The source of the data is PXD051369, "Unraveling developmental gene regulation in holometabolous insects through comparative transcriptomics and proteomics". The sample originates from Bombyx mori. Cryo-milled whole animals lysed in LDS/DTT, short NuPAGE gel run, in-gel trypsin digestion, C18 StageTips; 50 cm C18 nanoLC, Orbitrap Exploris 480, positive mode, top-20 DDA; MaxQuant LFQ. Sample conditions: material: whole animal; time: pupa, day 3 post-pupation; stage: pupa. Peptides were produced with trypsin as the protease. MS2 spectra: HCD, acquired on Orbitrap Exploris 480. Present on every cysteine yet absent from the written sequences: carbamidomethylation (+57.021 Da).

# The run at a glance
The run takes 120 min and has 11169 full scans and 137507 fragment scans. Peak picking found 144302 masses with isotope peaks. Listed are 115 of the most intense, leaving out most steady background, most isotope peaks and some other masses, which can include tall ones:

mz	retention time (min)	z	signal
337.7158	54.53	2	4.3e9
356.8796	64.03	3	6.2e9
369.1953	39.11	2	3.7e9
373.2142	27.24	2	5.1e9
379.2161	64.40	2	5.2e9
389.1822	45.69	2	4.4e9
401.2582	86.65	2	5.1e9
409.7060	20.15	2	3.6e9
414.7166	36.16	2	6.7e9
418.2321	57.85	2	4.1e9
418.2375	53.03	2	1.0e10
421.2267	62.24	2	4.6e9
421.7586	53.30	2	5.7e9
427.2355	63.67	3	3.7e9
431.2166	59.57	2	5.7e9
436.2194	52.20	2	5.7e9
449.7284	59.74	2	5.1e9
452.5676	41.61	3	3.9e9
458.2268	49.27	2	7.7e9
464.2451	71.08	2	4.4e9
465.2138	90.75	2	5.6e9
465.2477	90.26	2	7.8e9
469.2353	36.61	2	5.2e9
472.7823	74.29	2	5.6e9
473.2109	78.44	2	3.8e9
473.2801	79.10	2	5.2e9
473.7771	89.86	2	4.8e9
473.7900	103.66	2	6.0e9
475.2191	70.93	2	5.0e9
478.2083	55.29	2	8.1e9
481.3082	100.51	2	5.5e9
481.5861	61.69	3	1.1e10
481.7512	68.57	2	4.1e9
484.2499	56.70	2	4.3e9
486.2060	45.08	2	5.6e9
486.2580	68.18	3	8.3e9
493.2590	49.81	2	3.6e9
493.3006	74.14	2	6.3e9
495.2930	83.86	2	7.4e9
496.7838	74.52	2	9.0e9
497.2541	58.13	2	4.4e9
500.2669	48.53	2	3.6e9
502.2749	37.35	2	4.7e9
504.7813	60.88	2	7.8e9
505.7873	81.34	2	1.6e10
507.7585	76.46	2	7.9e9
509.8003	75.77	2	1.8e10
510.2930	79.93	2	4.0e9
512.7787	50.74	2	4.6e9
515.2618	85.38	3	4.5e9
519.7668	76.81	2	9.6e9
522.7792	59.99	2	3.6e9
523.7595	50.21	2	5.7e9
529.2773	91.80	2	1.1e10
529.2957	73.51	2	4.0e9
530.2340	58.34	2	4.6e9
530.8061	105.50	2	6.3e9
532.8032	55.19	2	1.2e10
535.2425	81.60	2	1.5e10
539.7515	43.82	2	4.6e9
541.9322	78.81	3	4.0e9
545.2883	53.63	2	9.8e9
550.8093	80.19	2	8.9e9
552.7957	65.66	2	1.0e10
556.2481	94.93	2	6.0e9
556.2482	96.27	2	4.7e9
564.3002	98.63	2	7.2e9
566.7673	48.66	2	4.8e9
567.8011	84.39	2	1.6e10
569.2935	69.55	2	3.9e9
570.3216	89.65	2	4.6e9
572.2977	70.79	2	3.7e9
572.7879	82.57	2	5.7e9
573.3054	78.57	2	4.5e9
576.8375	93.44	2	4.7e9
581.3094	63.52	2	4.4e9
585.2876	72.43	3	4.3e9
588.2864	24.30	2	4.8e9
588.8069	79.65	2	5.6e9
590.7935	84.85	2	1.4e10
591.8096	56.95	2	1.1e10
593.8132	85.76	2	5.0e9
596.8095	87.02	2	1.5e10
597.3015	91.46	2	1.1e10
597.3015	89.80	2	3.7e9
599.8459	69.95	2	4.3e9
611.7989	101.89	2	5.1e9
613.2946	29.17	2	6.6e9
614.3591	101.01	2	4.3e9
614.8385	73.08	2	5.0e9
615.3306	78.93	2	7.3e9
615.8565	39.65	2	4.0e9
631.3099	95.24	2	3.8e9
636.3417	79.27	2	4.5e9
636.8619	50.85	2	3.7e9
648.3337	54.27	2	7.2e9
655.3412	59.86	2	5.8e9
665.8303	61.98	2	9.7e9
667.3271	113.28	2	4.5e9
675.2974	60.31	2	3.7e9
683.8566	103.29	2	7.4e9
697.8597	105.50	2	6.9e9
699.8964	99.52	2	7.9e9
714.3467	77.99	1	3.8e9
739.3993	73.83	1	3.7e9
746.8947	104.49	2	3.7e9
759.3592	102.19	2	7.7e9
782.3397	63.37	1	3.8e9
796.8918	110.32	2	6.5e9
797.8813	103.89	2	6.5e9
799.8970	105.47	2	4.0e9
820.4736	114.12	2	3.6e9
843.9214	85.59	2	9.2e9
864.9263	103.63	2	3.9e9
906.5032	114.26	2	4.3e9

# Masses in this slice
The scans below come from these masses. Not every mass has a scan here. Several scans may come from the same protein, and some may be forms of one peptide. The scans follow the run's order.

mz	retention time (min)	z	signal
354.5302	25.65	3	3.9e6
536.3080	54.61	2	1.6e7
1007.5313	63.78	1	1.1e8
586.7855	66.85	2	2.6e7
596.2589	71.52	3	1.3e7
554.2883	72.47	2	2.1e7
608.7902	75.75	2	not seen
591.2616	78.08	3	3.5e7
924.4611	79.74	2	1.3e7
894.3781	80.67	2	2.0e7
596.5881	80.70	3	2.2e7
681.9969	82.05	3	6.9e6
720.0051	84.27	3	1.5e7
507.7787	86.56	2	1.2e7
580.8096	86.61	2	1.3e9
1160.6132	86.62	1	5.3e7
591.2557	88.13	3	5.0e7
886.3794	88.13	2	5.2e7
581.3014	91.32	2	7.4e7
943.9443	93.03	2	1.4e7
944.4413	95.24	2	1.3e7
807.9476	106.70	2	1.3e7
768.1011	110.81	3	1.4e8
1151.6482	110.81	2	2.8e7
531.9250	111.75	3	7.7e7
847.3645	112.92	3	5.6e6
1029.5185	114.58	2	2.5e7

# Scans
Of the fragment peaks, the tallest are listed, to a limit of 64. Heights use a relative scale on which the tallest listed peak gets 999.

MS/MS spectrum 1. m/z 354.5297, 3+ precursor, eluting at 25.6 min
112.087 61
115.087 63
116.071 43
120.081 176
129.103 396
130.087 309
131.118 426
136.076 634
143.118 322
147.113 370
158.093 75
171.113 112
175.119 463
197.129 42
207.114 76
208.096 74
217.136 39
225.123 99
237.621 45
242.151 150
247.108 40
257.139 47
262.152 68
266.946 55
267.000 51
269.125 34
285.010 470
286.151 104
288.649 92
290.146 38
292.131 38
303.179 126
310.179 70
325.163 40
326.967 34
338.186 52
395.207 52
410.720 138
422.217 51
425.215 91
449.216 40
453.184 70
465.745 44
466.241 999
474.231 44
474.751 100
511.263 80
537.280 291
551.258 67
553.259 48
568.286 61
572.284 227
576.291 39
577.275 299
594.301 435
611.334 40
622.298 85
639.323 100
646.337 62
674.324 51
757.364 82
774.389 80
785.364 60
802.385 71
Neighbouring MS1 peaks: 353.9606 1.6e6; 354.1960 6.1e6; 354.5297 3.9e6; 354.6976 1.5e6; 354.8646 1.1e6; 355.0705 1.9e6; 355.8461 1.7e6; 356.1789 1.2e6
Peak identities:
mz,ion
112.087,R-17 immonium
129.103,y1-18
130.087,y1-17
136.076,Y immonium
147.113,y1
225.123,b2-17
242.151,b2
310.179,y2
410.720,y7^2
465.745,y8-18^2
466.241,y8-17^2
474.751,y8^2
Leading candidate: LQGRPEAYK, probable
Source protein: Myosin-IB (A0A8R2QVR5)

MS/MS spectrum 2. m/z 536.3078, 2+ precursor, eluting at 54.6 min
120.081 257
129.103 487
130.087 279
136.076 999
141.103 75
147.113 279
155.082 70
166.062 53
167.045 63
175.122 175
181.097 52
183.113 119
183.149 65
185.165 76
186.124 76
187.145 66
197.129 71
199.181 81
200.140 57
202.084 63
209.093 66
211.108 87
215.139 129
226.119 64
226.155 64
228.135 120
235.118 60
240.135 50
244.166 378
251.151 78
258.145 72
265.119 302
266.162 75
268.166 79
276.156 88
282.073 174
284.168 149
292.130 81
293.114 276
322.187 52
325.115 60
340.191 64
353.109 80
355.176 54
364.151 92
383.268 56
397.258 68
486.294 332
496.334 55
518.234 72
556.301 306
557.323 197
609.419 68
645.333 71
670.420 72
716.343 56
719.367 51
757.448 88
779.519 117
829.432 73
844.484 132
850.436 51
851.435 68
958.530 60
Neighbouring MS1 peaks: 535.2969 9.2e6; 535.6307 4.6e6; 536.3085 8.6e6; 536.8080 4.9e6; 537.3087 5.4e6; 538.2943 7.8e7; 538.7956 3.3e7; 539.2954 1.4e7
Peak identities:
mz,ion
129.103,y1-18
130.087,y1-17
147.113,y1
200.140,a2
211.108,b2-17
228.135,b2
258.145,y2-18
276.156,y2
486.294,y4
670.420,y6
757.448,y7
844.484,y8
958.530,y9
Leading candidate: LNSSLAPIEK, secure
Source protein: Myosin-IB (A0A8R2QVR5)

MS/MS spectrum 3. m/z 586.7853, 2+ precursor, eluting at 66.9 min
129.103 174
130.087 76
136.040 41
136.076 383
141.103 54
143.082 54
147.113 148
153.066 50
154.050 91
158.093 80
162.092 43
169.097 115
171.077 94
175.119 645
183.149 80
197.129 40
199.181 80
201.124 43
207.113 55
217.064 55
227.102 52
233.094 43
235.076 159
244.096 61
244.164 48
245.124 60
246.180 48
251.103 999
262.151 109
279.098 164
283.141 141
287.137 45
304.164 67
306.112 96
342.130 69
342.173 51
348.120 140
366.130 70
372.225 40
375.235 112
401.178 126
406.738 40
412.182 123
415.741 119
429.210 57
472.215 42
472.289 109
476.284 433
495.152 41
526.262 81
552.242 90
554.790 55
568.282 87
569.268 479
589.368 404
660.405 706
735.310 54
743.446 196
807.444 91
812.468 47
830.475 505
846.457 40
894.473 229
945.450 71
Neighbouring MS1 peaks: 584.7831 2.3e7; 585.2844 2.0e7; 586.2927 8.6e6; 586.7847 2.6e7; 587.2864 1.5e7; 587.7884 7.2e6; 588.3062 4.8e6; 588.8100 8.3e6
Peak identities:
mz,ion
136.076,Y immonium
158.093,y1-17
175.119,y1
201.124,int LS
217.064,int SM[+15.9949]-18
235.076,int SM[+15.9949]
245.124,y2-17
251.103,a2
262.151,y2
279.098,b2
306.112,int SM[+15.9949]A
348.120,b3-18
366.130,b3
375.235,y3
476.284,y4
495.152,b4-18
554.790,parent-64^2
589.368,y5
660.405,y6
743.446,y7-64
807.444,y7
830.475,y8-64
894.473,y8
Leading candidate: DYSM[+15.9949]ALTLSR, secure
Source protein: Uncharacterized protein (101746510, A0A8R2DMK0)

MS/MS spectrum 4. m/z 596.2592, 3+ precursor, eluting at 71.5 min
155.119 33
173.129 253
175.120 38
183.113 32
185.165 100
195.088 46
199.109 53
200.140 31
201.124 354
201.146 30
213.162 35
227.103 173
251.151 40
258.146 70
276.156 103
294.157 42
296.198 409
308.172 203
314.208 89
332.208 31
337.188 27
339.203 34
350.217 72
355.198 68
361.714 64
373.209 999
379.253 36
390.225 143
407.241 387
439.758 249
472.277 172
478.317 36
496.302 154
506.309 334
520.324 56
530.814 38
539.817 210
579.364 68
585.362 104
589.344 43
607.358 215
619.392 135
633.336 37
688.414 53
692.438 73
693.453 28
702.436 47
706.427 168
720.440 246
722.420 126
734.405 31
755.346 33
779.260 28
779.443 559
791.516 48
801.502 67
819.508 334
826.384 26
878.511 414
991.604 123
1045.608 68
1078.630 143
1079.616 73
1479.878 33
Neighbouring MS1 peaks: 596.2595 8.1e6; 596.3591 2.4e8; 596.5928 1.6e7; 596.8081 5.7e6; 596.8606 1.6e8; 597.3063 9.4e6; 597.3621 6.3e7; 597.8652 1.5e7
Peak identities: no assignments
Leading candidate: not identified
A peptide near this m/z would explain some peaks: LSIVGHLVPEK, charge 2, m/z 596.36; its peaks: b2 201.124, y2 276.156, b3 314.208, y3 373.209, y4 472.277, y5 585.362, b6 607.358, b7 720.440, y6 722.420, y7 779.443, b8 819.508, y8 878.511, b10 1045.608, y10 1078.630

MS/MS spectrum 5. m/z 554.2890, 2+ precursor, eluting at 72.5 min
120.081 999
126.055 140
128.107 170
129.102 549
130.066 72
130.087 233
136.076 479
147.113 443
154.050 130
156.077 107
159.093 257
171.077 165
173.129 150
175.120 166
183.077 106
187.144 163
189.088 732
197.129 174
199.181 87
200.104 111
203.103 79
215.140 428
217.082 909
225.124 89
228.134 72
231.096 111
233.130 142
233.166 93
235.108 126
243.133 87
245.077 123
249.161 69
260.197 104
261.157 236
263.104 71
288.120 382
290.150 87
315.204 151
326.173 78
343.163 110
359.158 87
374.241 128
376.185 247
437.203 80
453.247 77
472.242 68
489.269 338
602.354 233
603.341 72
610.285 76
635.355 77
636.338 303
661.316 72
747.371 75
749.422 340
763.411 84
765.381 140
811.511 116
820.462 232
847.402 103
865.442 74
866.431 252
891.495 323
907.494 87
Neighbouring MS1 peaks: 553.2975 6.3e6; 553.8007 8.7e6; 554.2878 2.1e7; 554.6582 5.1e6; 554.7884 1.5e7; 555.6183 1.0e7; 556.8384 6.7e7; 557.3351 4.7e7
Peak identities:
mz,ion
120.081,F immonium
129.102,y1-18
130.087,y1-17
147.113,y1
189.088,a2
217.082,b2
228.134,int NL
260.197,y2
288.120,b3
290.150,int AAF
343.163,int IDN
359.158,b4
374.241,y3
472.242,y4-17
489.269,y4
602.354,y5
749.422,y6
820.462,y7
891.495,y8
Leading candidate: SEAAFIDNLK, secure
Source protein: Myosin-IB (A0A8R2QVR5)

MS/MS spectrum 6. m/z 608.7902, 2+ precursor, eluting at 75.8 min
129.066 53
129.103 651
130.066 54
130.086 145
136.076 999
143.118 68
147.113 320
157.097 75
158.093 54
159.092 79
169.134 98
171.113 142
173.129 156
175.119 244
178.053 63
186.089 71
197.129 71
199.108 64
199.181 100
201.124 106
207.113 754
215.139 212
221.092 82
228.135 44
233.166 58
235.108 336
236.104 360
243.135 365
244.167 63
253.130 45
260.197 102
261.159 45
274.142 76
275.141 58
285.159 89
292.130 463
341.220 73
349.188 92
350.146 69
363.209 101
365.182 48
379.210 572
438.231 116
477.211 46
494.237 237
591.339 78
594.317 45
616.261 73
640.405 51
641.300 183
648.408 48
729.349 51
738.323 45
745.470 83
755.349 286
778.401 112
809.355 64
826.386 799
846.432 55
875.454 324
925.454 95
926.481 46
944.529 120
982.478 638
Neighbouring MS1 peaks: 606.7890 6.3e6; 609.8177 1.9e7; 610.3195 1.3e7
Peak identities:
mz,ion
129.103,int GV-28
136.076,Y immonium
143.118,int VA-28
157.097,int GV
158.093,y1-17
171.113,int VA
175.119,y1
186.089,int AN
207.113,a2
221.092,int YG
228.135,int GVA
235.108,b2
292.130,b3
379.210,y3
477.211,y4-17
494.237,y4
641.300,y5
738.323,y6-17
755.349,y6
809.355,y7-17
826.386,y7
925.454,y8
982.478,y9
Leading candidate: AYGVANFDGFR, secure
Source protein: Uncharacterized protein (101746510, A0A8R2DMK0)

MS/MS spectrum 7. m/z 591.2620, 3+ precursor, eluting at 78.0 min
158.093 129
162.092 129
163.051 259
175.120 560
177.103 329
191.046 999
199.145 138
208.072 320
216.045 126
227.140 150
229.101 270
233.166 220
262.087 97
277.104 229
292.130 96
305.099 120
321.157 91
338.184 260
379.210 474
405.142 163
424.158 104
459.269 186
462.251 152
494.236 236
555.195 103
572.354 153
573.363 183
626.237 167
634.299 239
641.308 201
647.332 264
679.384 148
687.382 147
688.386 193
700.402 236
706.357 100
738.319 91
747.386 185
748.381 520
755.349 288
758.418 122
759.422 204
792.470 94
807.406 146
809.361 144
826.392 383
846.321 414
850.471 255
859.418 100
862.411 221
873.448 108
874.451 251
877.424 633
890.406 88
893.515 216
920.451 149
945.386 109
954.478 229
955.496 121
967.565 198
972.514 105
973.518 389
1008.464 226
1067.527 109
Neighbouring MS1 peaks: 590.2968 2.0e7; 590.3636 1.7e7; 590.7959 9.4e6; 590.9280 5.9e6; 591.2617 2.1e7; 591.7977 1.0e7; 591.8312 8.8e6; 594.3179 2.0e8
Peak identities:
mz,ion
158.093,y1-17
175.120,y1
292.130,int AYG
321.157,y5^2
379.210,y3
424.158,b4
494.236,y4
555.195,b5
626.237,b6
641.308,y5
738.319,y6-17
755.349,y6
809.361,y7-17
826.392,y7
846.321,b8
945.386,b9
Leading candidate: NGDHMAYGVANFDGFR via the M+1 peak, secure
Source protein: Uncharacterized protein (101746510, A0A8R2DMK0)

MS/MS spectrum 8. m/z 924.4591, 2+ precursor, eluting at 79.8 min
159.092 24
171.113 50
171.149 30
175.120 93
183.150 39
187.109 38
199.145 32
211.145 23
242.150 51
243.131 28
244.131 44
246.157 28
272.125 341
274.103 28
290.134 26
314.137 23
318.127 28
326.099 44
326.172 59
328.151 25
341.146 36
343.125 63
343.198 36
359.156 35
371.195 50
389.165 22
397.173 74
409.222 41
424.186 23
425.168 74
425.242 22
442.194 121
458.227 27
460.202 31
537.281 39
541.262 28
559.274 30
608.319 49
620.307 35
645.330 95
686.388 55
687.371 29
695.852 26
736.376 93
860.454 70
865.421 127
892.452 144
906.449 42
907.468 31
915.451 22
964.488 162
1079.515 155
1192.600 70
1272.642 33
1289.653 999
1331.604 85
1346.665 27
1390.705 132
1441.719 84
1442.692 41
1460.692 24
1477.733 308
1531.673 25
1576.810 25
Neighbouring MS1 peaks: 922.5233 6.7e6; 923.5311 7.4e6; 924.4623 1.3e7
Peak identities:
mz,ion
171.149,int VV-28
175.120,y1
183.150,int PL-28
187.109,int VS
199.145,int VV
211.145,int PL
244.131,a3
246.157,y2
272.125,b3
326.172,int PLD
343.198,a4
371.195,b4
409.222,y3
425.242,int PLDV
458.227,b5
537.281,y4
541.262,b6-18
559.274,b6
608.319,y5
645.330,y11^2
695.852,y12^2
736.376,y6
865.421,y7
915.451,parent-18^2
964.488,y8
1079.515,y9
1192.600,y10
1289.653,y11
1390.705,y12
1477.733,y13
1576.810,y14
Leading candidate: GDVVSTPLDVEQAQYAR, secure
Source protein: Myosin-IB (A0A8R2QVR5)

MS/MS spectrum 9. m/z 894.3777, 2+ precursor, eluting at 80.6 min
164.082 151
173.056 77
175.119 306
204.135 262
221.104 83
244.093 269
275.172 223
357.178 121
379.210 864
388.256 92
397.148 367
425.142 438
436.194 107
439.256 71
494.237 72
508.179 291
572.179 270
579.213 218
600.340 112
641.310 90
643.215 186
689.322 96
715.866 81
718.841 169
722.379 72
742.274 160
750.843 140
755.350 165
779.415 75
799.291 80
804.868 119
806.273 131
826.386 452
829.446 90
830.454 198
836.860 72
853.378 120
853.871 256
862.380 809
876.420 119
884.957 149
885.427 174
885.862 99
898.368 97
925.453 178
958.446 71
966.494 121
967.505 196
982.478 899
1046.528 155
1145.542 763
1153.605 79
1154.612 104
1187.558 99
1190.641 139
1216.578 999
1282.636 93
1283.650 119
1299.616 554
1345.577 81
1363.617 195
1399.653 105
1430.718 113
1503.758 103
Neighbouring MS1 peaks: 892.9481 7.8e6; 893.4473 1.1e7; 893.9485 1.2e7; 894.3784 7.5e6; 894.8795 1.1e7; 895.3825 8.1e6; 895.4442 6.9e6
Compared with scan 6, the neutral mass is about 571.17 Da heavier. Shared peaks include scan 6's y1, y3, y4, y5, y6, y7, y8 and y9. Shifted by that mass: that scan's b2 to 806.273 (b7 here).
Peak identities:
mz,ion
173.056,b2
175.119,y1
379.210,y3
397.148,a4
425.142,b4
494.237,y4
508.179,b5-64
572.179,b5
579.213,b6-64
641.310,y5
643.215,b6
718.841,y13-64^2
750.843,y13^2
755.350,y6
804.868,y15-64^2
806.273,b7
826.386,y7
836.860,y15^2
862.380,parent-64^2
885.862,parent-17^2
898.368,b9-64
925.453,y8
982.478,y9
1145.542,y10
1216.578,y11
1299.616,y12-64
1363.617,y12
Leading candidate: N[+0.9840]GDHM[+15.9949]AYGVANFDGFR, secure
Source protein: Uncharacterized protein (101746510, A0A8R2DMK0)

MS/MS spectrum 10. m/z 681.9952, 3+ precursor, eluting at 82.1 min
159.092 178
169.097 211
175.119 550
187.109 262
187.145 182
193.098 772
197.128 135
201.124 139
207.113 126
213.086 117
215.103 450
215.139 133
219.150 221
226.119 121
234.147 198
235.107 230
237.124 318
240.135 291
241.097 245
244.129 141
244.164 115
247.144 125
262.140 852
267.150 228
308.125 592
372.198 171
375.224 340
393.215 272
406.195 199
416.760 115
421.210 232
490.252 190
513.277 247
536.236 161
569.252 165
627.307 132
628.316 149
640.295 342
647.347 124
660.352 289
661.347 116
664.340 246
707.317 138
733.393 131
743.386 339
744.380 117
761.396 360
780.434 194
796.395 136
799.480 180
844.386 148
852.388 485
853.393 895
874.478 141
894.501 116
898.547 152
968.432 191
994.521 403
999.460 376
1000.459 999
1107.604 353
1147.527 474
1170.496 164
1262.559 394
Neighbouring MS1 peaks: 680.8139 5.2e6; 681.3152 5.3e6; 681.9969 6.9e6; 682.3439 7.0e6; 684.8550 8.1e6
Peak identities:
mz,ion
234.147,y2
372.198,b7-18^2
406.195,y4
513.277,b5
569.252,y5
640.295,y6
660.352,b6
743.386,b7-18
744.380,b7-17
761.396,b7
796.395,y8
853.393,y9
874.478,b8
968.432,y10
1170.496,y12
Leading candidate: RDGLAFTLSDN[+0.9840]GGVAYGDSK, secure
Source protein: Uncharacterized protein (101746510, A0A8R2DMK0)

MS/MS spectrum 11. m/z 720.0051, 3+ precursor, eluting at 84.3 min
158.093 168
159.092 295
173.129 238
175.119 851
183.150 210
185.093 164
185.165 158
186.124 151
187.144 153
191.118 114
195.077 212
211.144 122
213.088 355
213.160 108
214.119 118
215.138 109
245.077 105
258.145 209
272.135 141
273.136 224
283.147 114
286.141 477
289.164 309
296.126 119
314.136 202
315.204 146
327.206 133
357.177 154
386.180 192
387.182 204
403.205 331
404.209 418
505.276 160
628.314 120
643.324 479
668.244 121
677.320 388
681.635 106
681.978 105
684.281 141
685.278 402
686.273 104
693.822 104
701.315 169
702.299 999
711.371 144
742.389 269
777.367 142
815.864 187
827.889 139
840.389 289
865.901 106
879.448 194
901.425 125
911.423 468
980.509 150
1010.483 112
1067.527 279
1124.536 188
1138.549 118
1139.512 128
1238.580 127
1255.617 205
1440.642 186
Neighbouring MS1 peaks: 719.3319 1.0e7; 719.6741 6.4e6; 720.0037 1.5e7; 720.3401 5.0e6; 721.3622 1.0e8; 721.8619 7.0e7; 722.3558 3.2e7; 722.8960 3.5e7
Peak identities:
mz,ion
158.093,y1-17
175.119,y1
214.119,int GGV
258.145,a3
272.135,y2-18
286.141,b3
357.177,b4
505.276,y4
677.320,y6
777.367,y15^2
827.889,y16^2
840.389,y7
901.425,y17^2
911.423,y8
1010.483,y9
1067.527,y10
1124.536,y11
1238.580,y12
1440.642,y14
Leading candidate: DGLAFTLSDNGGVAYGDSKDR, secure
Source protein: Uncharacterized protein (101746510, A0A8R2DMK0)

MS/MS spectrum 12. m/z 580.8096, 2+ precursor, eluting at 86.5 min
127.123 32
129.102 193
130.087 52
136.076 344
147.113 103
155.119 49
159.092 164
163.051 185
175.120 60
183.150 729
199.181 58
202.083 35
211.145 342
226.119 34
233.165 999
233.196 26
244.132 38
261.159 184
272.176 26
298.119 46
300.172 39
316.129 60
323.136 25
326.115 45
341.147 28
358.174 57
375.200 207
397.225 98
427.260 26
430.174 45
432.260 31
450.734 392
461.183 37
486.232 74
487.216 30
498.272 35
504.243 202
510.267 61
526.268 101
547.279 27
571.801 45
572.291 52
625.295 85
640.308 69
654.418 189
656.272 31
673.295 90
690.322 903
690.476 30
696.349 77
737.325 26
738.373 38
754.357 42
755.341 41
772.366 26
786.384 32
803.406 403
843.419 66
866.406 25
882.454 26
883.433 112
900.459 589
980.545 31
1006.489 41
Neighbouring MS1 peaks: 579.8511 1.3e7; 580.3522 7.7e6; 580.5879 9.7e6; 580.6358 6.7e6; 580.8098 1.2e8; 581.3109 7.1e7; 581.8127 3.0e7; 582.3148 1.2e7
Peak identities:
mz,ion
129.102,y1-18
130.087,y1-17
147.113,y1
159.092,W immonium
183.150,int IP-28
211.145,int IP
233.165,a2
244.132,y2-17
261.159,b2
272.176,int LW-28
298.119,int WE-18
300.172,int LW
316.129,int WE
358.174,y3-17
375.200,y3
397.225,int PLW
430.174,int WEN
450.734,y7^2
486.232,y4-18
487.216,y4-17
498.272,y8-18^2
504.243,y4
526.268,int PLWE
571.801,parent-18^2
572.291,parent-17^2
640.308,int PLWEN
673.295,y5-17
690.322,y5
754.357,int PLWENN
786.384,y6-17
803.406,y6
882.454,b7-18
883.433,b7-17
900.459,b7
Leading candidate: FIPLWENNK, secure
Source protein: Uncharacterized protein (101746510, A0A8R2DMK0)

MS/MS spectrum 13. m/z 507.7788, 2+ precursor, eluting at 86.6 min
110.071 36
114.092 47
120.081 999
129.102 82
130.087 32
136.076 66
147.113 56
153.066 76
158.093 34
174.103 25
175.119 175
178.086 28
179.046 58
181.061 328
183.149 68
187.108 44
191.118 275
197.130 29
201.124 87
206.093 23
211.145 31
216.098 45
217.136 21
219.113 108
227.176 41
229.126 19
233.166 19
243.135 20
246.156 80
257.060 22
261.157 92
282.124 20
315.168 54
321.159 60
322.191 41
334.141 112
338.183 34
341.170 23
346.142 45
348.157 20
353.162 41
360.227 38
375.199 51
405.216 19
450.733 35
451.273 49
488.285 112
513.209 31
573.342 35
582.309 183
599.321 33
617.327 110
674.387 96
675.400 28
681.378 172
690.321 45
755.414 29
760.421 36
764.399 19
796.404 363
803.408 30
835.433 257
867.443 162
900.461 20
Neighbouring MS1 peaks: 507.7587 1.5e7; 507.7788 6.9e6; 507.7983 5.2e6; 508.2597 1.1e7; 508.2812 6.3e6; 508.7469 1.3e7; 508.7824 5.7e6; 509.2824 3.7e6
Peak identities:
mz,ion
129.102,y1-18
130.087,y1-17
147.113,y1
183.149,a2
211.145,b2
261.157,y2
375.199,y3
450.733,y7^2
690.321,y5
803.408,y6
867.443,b7
900.461,y7
Leading candidate: IPLWENNK via the M+1 peak, favoured or LPIWENNK via the M+1 peak, outside chance
Source protein: Uncharacterized protein (101746510, A0A8R2DMK0)

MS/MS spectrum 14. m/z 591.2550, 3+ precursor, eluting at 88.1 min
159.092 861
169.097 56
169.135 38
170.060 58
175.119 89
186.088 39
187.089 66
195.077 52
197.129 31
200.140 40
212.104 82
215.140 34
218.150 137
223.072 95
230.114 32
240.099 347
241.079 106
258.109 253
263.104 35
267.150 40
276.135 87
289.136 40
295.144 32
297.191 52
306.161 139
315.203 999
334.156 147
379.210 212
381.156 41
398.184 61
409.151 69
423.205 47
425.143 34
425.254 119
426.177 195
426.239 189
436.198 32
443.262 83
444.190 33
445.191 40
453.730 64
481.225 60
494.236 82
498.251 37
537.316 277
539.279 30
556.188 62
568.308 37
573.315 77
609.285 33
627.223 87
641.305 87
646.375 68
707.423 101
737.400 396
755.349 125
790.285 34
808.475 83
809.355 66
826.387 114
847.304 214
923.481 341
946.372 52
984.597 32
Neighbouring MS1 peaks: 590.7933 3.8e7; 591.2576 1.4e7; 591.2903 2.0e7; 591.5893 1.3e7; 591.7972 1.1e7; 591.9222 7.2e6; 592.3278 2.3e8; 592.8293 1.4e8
Compared with scan 9, the neutral mass is about 16.00 Da lighter. Shared peaks include scan 9's b4, y1, y3, y4, y5, y6 and y7. Moved by the same mass: scan 9's b5 to 556.188, b6 to 627.223, b7 to 790.285.
Peak identities:
mz,ion
175.119,y1
379.210,y3
425.143,b4
494.236,y4
556.188,b5
627.223,b6
641.305,y5
755.349,y6
790.285,b7
809.355,y7-17
826.387,y7
847.304,b8
946.372,b9
Leading candidate: N[+0.9840]GDHMAYGVANFDGFR, secure
Source protein: Uncharacterized protein (101746510, A0A8R2DMK0)

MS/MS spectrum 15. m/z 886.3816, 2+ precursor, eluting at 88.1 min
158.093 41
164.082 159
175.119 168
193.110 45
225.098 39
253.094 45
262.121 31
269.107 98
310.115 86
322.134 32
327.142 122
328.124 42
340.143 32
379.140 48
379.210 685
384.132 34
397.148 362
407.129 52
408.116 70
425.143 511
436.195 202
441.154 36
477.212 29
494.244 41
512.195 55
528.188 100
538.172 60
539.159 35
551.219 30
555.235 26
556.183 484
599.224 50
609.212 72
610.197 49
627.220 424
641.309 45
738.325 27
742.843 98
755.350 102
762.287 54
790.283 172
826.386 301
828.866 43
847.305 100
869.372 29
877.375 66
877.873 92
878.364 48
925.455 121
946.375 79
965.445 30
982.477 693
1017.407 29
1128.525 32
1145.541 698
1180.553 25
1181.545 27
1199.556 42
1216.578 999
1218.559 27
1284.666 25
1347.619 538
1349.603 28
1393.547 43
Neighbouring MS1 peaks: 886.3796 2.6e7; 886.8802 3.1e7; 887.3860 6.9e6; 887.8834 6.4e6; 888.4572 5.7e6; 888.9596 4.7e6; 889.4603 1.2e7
Same neutral mass as scan 14, at another charge and at about the same time. Shared peaks include scan 14's b7, b8, b9, y1, y3, y5, y6 and y7.
Peak identities:
mz,ion
158.093,y1-17
175.119,y1
225.098,int DH-28
253.094,int DH
262.121,int NF
269.107,int HM
310.115,int GDH
340.143,int HMA
379.210,y3
384.132,int DHM
397.148,a4
407.129,b4-18
408.116,b4-17
425.143,b4
441.154,int GDHM
477.212,y4-17
528.188,a5
538.172,b5-18
539.159,b5-17
556.183,b5
599.224,a6
609.212,b6-18
610.197,b6-17
627.220,b6
641.309,y5
738.325,y6-17
742.843,y13^2
755.350,y6
762.287,a7
790.283,b7
826.386,y7
828.866,y15^2
847.305,b8
877.375,parent-18^2
877.873,parent-17^2
925.455,y8
946.375,b9
965.445,y9-17
982.477,y9
1017.407,b10
1145.541,y10
1199.556,y11-17
1216.578,y11
1347.619,y12
1393.547,b13
Leading candidate: N[+0.9840]GDHMAYGVANFDGFR, secure
Source protein: Uncharacterized protein (101746510, A0A8R2DMK0)

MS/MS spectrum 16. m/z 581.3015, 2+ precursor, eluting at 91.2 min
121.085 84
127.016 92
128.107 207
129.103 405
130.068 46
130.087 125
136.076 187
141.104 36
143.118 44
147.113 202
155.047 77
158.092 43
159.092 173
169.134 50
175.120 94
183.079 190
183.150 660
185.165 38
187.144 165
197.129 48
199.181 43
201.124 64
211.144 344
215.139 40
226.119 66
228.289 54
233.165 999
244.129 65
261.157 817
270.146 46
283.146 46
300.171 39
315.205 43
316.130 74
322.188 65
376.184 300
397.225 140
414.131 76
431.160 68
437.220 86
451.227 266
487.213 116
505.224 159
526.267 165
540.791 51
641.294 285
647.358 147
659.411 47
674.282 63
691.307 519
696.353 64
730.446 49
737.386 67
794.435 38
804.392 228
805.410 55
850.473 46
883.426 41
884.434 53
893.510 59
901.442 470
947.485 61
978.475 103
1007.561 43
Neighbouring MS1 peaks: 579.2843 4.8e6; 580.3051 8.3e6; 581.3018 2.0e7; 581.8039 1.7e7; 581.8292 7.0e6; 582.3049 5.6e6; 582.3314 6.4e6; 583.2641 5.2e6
Against scan 12, the neutral mass is about 0.98 Da heavier. Recurring here: scan 12's b2 and y1. Moved by the same mass: scan 12's b7 to 901.442, y3 to 376.184, y4 to 505.224, y5 to 691.307, y6 to 804.392.
Peak identities:
mz,ion
129.103,y1-18
130.087,y1-17
147.113,y1
159.092,W immonium
183.150,int IP-28
211.144,int IP
233.165,a2
244.129,y2-17
261.157,b2
300.171,int LW
316.130,int WE
376.184,y3
397.225,int PLW
431.160,int WEN[+0.9840]
451.227,y7^2
487.213,y4-18
505.224,y4
526.267,int PLWE
641.294,int PLWEN[+0.9840]
674.282,y5-17
691.307,y5
804.392,y6
883.426,b7-18
884.434,b7-17
901.442,b7
Leading candidate: FIPLWEN[+0.9840]NK, favoured or FIPLWENN[+0.9840]K, outside chance
Source protein: Uncharacterized protein (101746510, A0A8R2DMK0)

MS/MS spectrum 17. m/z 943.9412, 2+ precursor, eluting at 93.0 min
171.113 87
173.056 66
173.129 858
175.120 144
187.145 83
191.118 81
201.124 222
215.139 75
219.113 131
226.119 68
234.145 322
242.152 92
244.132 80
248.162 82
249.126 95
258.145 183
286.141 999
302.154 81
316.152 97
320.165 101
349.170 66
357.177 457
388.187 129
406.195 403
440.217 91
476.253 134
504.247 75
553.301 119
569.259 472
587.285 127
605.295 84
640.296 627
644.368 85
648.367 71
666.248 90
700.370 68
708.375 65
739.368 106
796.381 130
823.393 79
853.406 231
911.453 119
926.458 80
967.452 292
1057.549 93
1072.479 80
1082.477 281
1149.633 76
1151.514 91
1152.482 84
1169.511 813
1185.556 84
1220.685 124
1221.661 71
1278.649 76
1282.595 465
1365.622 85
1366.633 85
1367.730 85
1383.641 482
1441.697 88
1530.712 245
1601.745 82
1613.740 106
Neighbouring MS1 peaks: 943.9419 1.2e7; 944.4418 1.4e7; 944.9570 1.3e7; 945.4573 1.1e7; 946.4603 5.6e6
Against scan 11, the neutral mass is about 271.13 Da lighter. The peaks in common include that scan's b3 and b4. Moved by the same mass: that scan's y4 to 234.145 (y2 here), y6 to 406.195 (y4 here), y7 to 569.259 (y5 here), y8 to 640.296 (y6 here), y9 to 739.368 (y7 here).
Peak identities:
mz,ion
171.113,int GL
173.056,b2
173.129,int LS-28
187.145,int TL-28
191.118,int AF-28
201.124,int LS
215.139,int TL
219.113,int AF
234.145,y2
242.152,int GLA
249.126,int FT
258.145,a3
286.141,b3
316.152,int LSD
349.170,y3
357.177,b4
388.187,y4-18
406.195,y4
476.253,a5
504.247,b5
569.259,y5
587.285,b6-18
605.295,b6
640.296,y6
700.370,b7-18
739.368,y7
796.381,y8
853.406,y9
967.452,y10
1082.477,y11
1152.482,y12-17
1169.511,y12
1282.595,y13
1365.622,y14-18
1366.633,y14-18+i
1383.641,y14
1530.712,y15
1601.745,y16
Leading candidate: DGLAFTLSDNGGVAYGDSK, secure
Source protein: Uncharacterized protein (101746510, A0A8R2DMK0)

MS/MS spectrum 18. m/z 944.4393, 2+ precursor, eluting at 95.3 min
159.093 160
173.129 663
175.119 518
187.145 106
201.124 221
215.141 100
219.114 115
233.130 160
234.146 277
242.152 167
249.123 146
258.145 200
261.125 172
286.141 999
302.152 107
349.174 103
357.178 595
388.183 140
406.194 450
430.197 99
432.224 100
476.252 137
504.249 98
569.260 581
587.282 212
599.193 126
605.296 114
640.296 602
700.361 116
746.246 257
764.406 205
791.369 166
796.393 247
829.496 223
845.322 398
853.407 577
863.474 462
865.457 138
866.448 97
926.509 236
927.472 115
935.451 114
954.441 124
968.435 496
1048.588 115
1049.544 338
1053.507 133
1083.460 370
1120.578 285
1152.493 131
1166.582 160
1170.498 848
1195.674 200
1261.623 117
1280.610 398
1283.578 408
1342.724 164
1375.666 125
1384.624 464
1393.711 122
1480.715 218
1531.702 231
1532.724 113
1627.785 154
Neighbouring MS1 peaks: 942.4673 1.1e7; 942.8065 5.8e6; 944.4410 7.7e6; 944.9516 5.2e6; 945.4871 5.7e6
Relative to scan 17, the neutral mass is about 1.00 Da heavier. Shared peaks include that scan's b6, y2, y3, y4, y5, y6, y8 and y9. Moved by the same mass: that scan's y10 to 968.435, y11 to 1083.460, y12 to 1170.498, y13 to 1283.578, y14 to 1384.624.
Peak identities:
mz,ion
173.129,int LS-28
187.145,int TL-28
201.124,int LS
215.141,int TL
219.114,int AF
234.146,y2
242.152,int GLA
249.123,int FT
258.145,a3
286.141,b3
349.174,y3
357.178,b4
388.183,y4-18
406.194,y4
476.252,a5
504.249,b5
569.260,y5
587.282,b6-18
605.296,b6
640.296,y6
700.361,b7-18
796.393,y8
853.407,y9
968.435,y10
1083.460,y11
1152.493,y12-18
1170.498,y12
1283.578,y13
1384.624,y14
1531.702,y15
Leading candidate: DGLAFTLSDN[+0.9840]GGVAYGDSK, secure
Source protein: Uncharacterized protein (101746510, A0A8R2DMK0)

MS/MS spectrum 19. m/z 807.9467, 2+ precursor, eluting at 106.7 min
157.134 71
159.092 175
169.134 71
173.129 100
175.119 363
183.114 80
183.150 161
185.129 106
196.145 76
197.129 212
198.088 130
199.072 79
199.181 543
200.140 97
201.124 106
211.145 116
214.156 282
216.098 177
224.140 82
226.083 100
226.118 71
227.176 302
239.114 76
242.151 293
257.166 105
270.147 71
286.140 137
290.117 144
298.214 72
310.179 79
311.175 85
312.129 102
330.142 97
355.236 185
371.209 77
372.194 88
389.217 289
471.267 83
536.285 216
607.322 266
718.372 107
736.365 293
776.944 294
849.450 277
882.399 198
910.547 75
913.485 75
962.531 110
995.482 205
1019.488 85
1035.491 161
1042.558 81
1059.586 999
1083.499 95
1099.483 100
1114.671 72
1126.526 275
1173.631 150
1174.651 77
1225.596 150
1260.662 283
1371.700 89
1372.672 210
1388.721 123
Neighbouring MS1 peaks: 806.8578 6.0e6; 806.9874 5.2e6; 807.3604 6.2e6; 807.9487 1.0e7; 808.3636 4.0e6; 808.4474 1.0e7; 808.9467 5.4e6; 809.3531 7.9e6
Peak identities:
mz,ion
183.150,int PL-28
198.088,int QS-18
199.181,a2
200.140,y2-18
201.124,y2-17
211.145,int PL
214.156,int LQ-28
216.098,int QS
227.176,b2
242.151,int LQ
312.129,int QSN-18
330.142,int QSN
355.236,b3
389.217,y4
536.285,y5
607.322,y6
736.365,y7
849.450,y8
962.531,y9
1042.558,y10-17
1059.586,y10
1173.631,y11
1260.662,y12
1371.700,y13-17
1388.721,y13
Leading candidate: LLQSNPLLEAFGNAK, secure
Source protein: Myosin-IB (A0A8R2QVR5)

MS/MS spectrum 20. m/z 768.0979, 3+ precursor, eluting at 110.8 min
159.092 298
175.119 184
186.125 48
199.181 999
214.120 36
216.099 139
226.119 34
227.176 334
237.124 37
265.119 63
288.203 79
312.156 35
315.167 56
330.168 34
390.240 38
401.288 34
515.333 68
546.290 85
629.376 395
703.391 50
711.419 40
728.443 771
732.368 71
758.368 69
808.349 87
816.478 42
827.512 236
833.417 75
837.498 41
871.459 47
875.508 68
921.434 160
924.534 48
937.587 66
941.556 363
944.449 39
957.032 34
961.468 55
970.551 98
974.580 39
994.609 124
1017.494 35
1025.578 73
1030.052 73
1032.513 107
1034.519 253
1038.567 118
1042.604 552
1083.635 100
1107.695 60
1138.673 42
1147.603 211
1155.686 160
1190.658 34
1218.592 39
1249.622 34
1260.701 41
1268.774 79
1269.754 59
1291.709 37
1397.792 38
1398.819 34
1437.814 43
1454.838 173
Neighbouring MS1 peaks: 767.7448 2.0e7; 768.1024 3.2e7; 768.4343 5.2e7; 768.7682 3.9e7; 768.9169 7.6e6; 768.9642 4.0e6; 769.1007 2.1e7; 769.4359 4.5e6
Peak identities:
mz,ion
175.119,y1
186.125,int KG
199.181,a2
214.120,int NV
216.099,int TN
227.176,b2
237.124,int YT-28
265.119,int YT
288.203,y2
315.167,int KGE
390.240,b3
401.288,y3
515.333,y4
629.376,y5
711.419,y6-17
728.443,y6
827.512,y7
924.534,y8-17
941.556,y8
957.032,y17^2
1017.494,b9-17
1025.578,y9-17
1030.052,y18-17^2
1034.519,b9
1038.567,y18^2
1042.604,y9
1147.603,b10
1155.686,y10
1268.774,y11
1437.814,y13-17
1454.838,y13
Leading candidate: LIYTDNKGELITNVVNNLIR, secure
Source protein: Uncharacterized protein (101746510, A0A8R2DMK0)
Probable co-eluting peptide: FPTSEVGAFLQLAR, charge 2, m/z 768.42; its peaks: y8 875.508, y9 974.580, y11 1190.658, y12 1291.709

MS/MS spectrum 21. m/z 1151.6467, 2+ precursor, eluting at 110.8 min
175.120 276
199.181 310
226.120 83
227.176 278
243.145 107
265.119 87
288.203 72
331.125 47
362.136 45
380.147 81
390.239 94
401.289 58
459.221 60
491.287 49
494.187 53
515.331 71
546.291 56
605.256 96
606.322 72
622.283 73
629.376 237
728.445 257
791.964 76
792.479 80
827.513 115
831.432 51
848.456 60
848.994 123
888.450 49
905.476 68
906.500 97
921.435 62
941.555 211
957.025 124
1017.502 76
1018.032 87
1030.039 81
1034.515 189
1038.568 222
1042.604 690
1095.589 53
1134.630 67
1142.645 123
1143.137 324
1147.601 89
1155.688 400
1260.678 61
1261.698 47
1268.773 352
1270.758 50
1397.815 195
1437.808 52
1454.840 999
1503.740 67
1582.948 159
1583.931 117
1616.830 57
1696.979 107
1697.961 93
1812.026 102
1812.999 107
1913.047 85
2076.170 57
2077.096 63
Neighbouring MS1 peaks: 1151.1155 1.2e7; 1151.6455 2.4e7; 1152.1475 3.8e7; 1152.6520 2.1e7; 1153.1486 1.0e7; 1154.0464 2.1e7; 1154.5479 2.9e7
The same neutral mass as scan 20, at another charge and at about the same time. Recurring here: that scan's y7, y8, y9, y10, y11, y13, y17^2 and y18^2.
Peak identities:
mz,ion
175.120,y1
199.181,a2
227.176,b2
243.145,int NK
265.119,int YT
288.203,y2
331.125,int TDN
362.136,int YTD-18
380.147,int YTD
390.239,b3
401.289,y3
459.221,int TDNK
491.287,b4
494.187,int YTDN
515.331,y4
606.322,b5
629.376,y5
728.445,y6
791.964,y14^2
827.513,y7
831.432,b7-17
848.456,b7
848.994,y15^2
888.450,b8-17
905.476,b8
906.500,y16^2
941.555,y8
957.025,y17^2
1017.502,b9-17
1030.039,y18-17^2
1034.515,b9
1038.568,y18^2
1042.604,y9
1142.645,parent-18^2
1143.137,parent-17^2
1147.601,b10
1155.688,y10
1260.678,b11
1268.773,y11
1397.815,y12
1437.808,y13-17
1454.840,y13
1582.948,y14
1696.979,y15
1913.047,y17
Leading candidate: LIYTDNKGELITNVVNNLIR, secure
Source protein: Uncharacterized protein (101746510, A0A8R2DMK0)

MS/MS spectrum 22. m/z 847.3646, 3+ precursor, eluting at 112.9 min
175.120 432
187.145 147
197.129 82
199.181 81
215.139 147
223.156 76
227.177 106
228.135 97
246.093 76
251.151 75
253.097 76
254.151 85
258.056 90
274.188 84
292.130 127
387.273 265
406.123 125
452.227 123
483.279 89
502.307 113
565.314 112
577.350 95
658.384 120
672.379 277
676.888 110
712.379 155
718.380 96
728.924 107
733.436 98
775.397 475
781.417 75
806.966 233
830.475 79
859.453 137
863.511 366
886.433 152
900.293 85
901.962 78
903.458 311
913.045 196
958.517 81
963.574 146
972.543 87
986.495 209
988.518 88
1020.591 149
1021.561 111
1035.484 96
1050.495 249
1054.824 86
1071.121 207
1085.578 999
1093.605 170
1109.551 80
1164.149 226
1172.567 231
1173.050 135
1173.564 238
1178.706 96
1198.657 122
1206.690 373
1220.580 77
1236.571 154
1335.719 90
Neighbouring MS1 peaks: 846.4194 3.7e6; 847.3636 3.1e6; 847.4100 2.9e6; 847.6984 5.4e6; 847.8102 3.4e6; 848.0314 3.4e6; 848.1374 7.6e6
Peak identities:
mz,ion
175.120,y1
246.093,b2
274.188,y2
387.273,y3
406.123,b3
452.227,y8^2
502.307,y4
718.380,y6
775.397,y7
886.433,y8-17
903.458,y8
986.495,y9-64
1050.495,y9
1172.567,y10-64
1173.564,y10-64+i
1236.571,y10
Leading candidate: MNCMEYAYQLWM[+15.9949]QGSEDIVR, secure
Source protein: Uncharacterized protein (101746510, A0A8R2DMK0)

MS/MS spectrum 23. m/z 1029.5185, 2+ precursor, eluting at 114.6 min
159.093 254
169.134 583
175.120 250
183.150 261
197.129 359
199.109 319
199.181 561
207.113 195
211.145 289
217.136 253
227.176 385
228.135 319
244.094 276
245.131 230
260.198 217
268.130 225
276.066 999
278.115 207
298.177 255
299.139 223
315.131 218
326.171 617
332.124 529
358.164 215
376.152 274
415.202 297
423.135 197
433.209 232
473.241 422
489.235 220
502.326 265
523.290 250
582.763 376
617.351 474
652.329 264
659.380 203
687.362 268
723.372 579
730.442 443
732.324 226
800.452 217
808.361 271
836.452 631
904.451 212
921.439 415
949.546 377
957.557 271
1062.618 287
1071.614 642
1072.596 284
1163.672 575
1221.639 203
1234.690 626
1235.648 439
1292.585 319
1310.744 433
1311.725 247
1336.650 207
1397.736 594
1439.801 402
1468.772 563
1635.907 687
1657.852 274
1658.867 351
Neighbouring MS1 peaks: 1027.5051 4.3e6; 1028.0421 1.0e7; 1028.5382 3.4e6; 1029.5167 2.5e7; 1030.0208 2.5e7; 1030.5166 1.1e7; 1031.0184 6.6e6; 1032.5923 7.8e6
Peak identities:
mz,ion
276.066,b2
315.131,int AEN
326.171,int PVE
423.135,b3
473.241,int FPVE
523.290,y4
652.329,y5
723.372,y6
836.452,y7
949.546,y8
1062.618,y9
1163.672,y10
1310.744,y11
1439.801,y12
1635.907,y14
Leading candidate: DCFPVEFTLILAENYVK, secure
Source protein: Uncharacterized protein (101746510, A0A8R2DMK0)

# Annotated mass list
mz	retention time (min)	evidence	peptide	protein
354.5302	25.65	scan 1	LQGRPEAYK	Myosin-IB (A0A8R2QVR5)
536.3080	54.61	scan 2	LNSSLAPIEK	Myosin-IB (A0A8R2QVR5)
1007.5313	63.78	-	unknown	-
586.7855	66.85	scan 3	DYSM[+15.9949]ALTLSR	Uncharacterized protein (A0A8R2DMK0)
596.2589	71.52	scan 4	unknown	-
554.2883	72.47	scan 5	SEAAFIDNLK	Myosin-IB (A0A8R2QVR5)
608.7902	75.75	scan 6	AYGVANFDGFR	Uncharacterized protein (A0A8R2DMK0)
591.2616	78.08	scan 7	NGDHMAYGVANFDGFR via the M+1 peak	Uncharacterized protein (A0A8R2DMK0)
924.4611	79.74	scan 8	GDVVSTPLDVEQAQYAR	Myosin-IB (A0A8R2QVR5)
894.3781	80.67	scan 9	N[+0.9840]GDHM[+15.9949]AYGVANFDGFR	Uncharacterized protein (A0A8R2DMK0)
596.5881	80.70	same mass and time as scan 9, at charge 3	N[+0.9840]GDHM[+15.9949]AYGVANFDGFR	Uncharacterized protein (A0A8R2DMK0)
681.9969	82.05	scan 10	RDGLAFTLSDN[+0.9840]GGVAYGDSK	Uncharacterized protein (A0A8R2DMK0)
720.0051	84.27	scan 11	DGLAFTLSDNGGVAYGDSKDR	Uncharacterized protein (A0A8R2DMK0)
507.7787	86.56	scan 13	IPLWENNK via the M+1 peak (I or L uncertain)	Uncharacterized protein (A0A8R2DMK0)
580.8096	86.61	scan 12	FIPLWENNK	Uncharacterized protein (A0A8R2DMK0)
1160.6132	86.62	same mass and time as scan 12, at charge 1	FIPLWENNK	Uncharacterized protein (A0A8R2DMK0)
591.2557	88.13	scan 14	N[+0.9840]GDHMAYGVANFDGFR	Uncharacterized protein (A0A8R2DMK0)
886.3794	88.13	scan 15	N[+0.9840]GDHMAYGVANFDGFR	Uncharacterized protein (A0A8R2DMK0)
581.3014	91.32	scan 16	FIPLWEN[+0.9840]NK (site uncertain)	Uncharacterized protein (A0A8R2DMK0)
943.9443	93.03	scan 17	DGLAFTLSDNGGVAYGDSK	Uncharacterized protein (A0A8R2DMK0)
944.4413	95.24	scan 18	DGLAFTLSDN[+0.9840]GGVAYGDSK	Uncharacterized protein (A0A8R2DMK0)
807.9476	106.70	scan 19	LLQSNPLLEAFGNAK	Myosin-IB (A0A8R2QVR5)
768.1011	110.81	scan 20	LIYTDNKGELITNVVNNLIR	Uncharacterized protein (A0A8R2DMK0)
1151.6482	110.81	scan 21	LIYTDNKGELITNVVNNLIR	Uncharacterized protein (A0A8R2DMK0)
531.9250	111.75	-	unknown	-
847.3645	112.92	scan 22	MNCMEYAYQLWM[+15.9949]QGSEDIVR	Uncharacterized protein (A0A8R2DMK0)
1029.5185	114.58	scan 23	DCFPVEFTLILAENYVK	Uncharacterized protein (A0A8R2DMK0)

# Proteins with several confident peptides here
- Scans 1, 2, 5, 8 and 19: 5 peptides of Myosin-IB (A0A8R2QVR5). These scans cover residues 72-81, 187-201, 270-278, 376-392 and 411-420 of its 1080 residues.
- Scans 3, 6, 7, 9, 10, 11, 12, 13, 14, 15, 16, 17, 18, 20, 21, 22 and 23: 11 peptides of Uncharacterized protein (101746510, A0A8R2DMK0). These scans cover residues 49-68, 72-108, 113-134, 143-151, 174-189 and 211-220 of its 251 residues.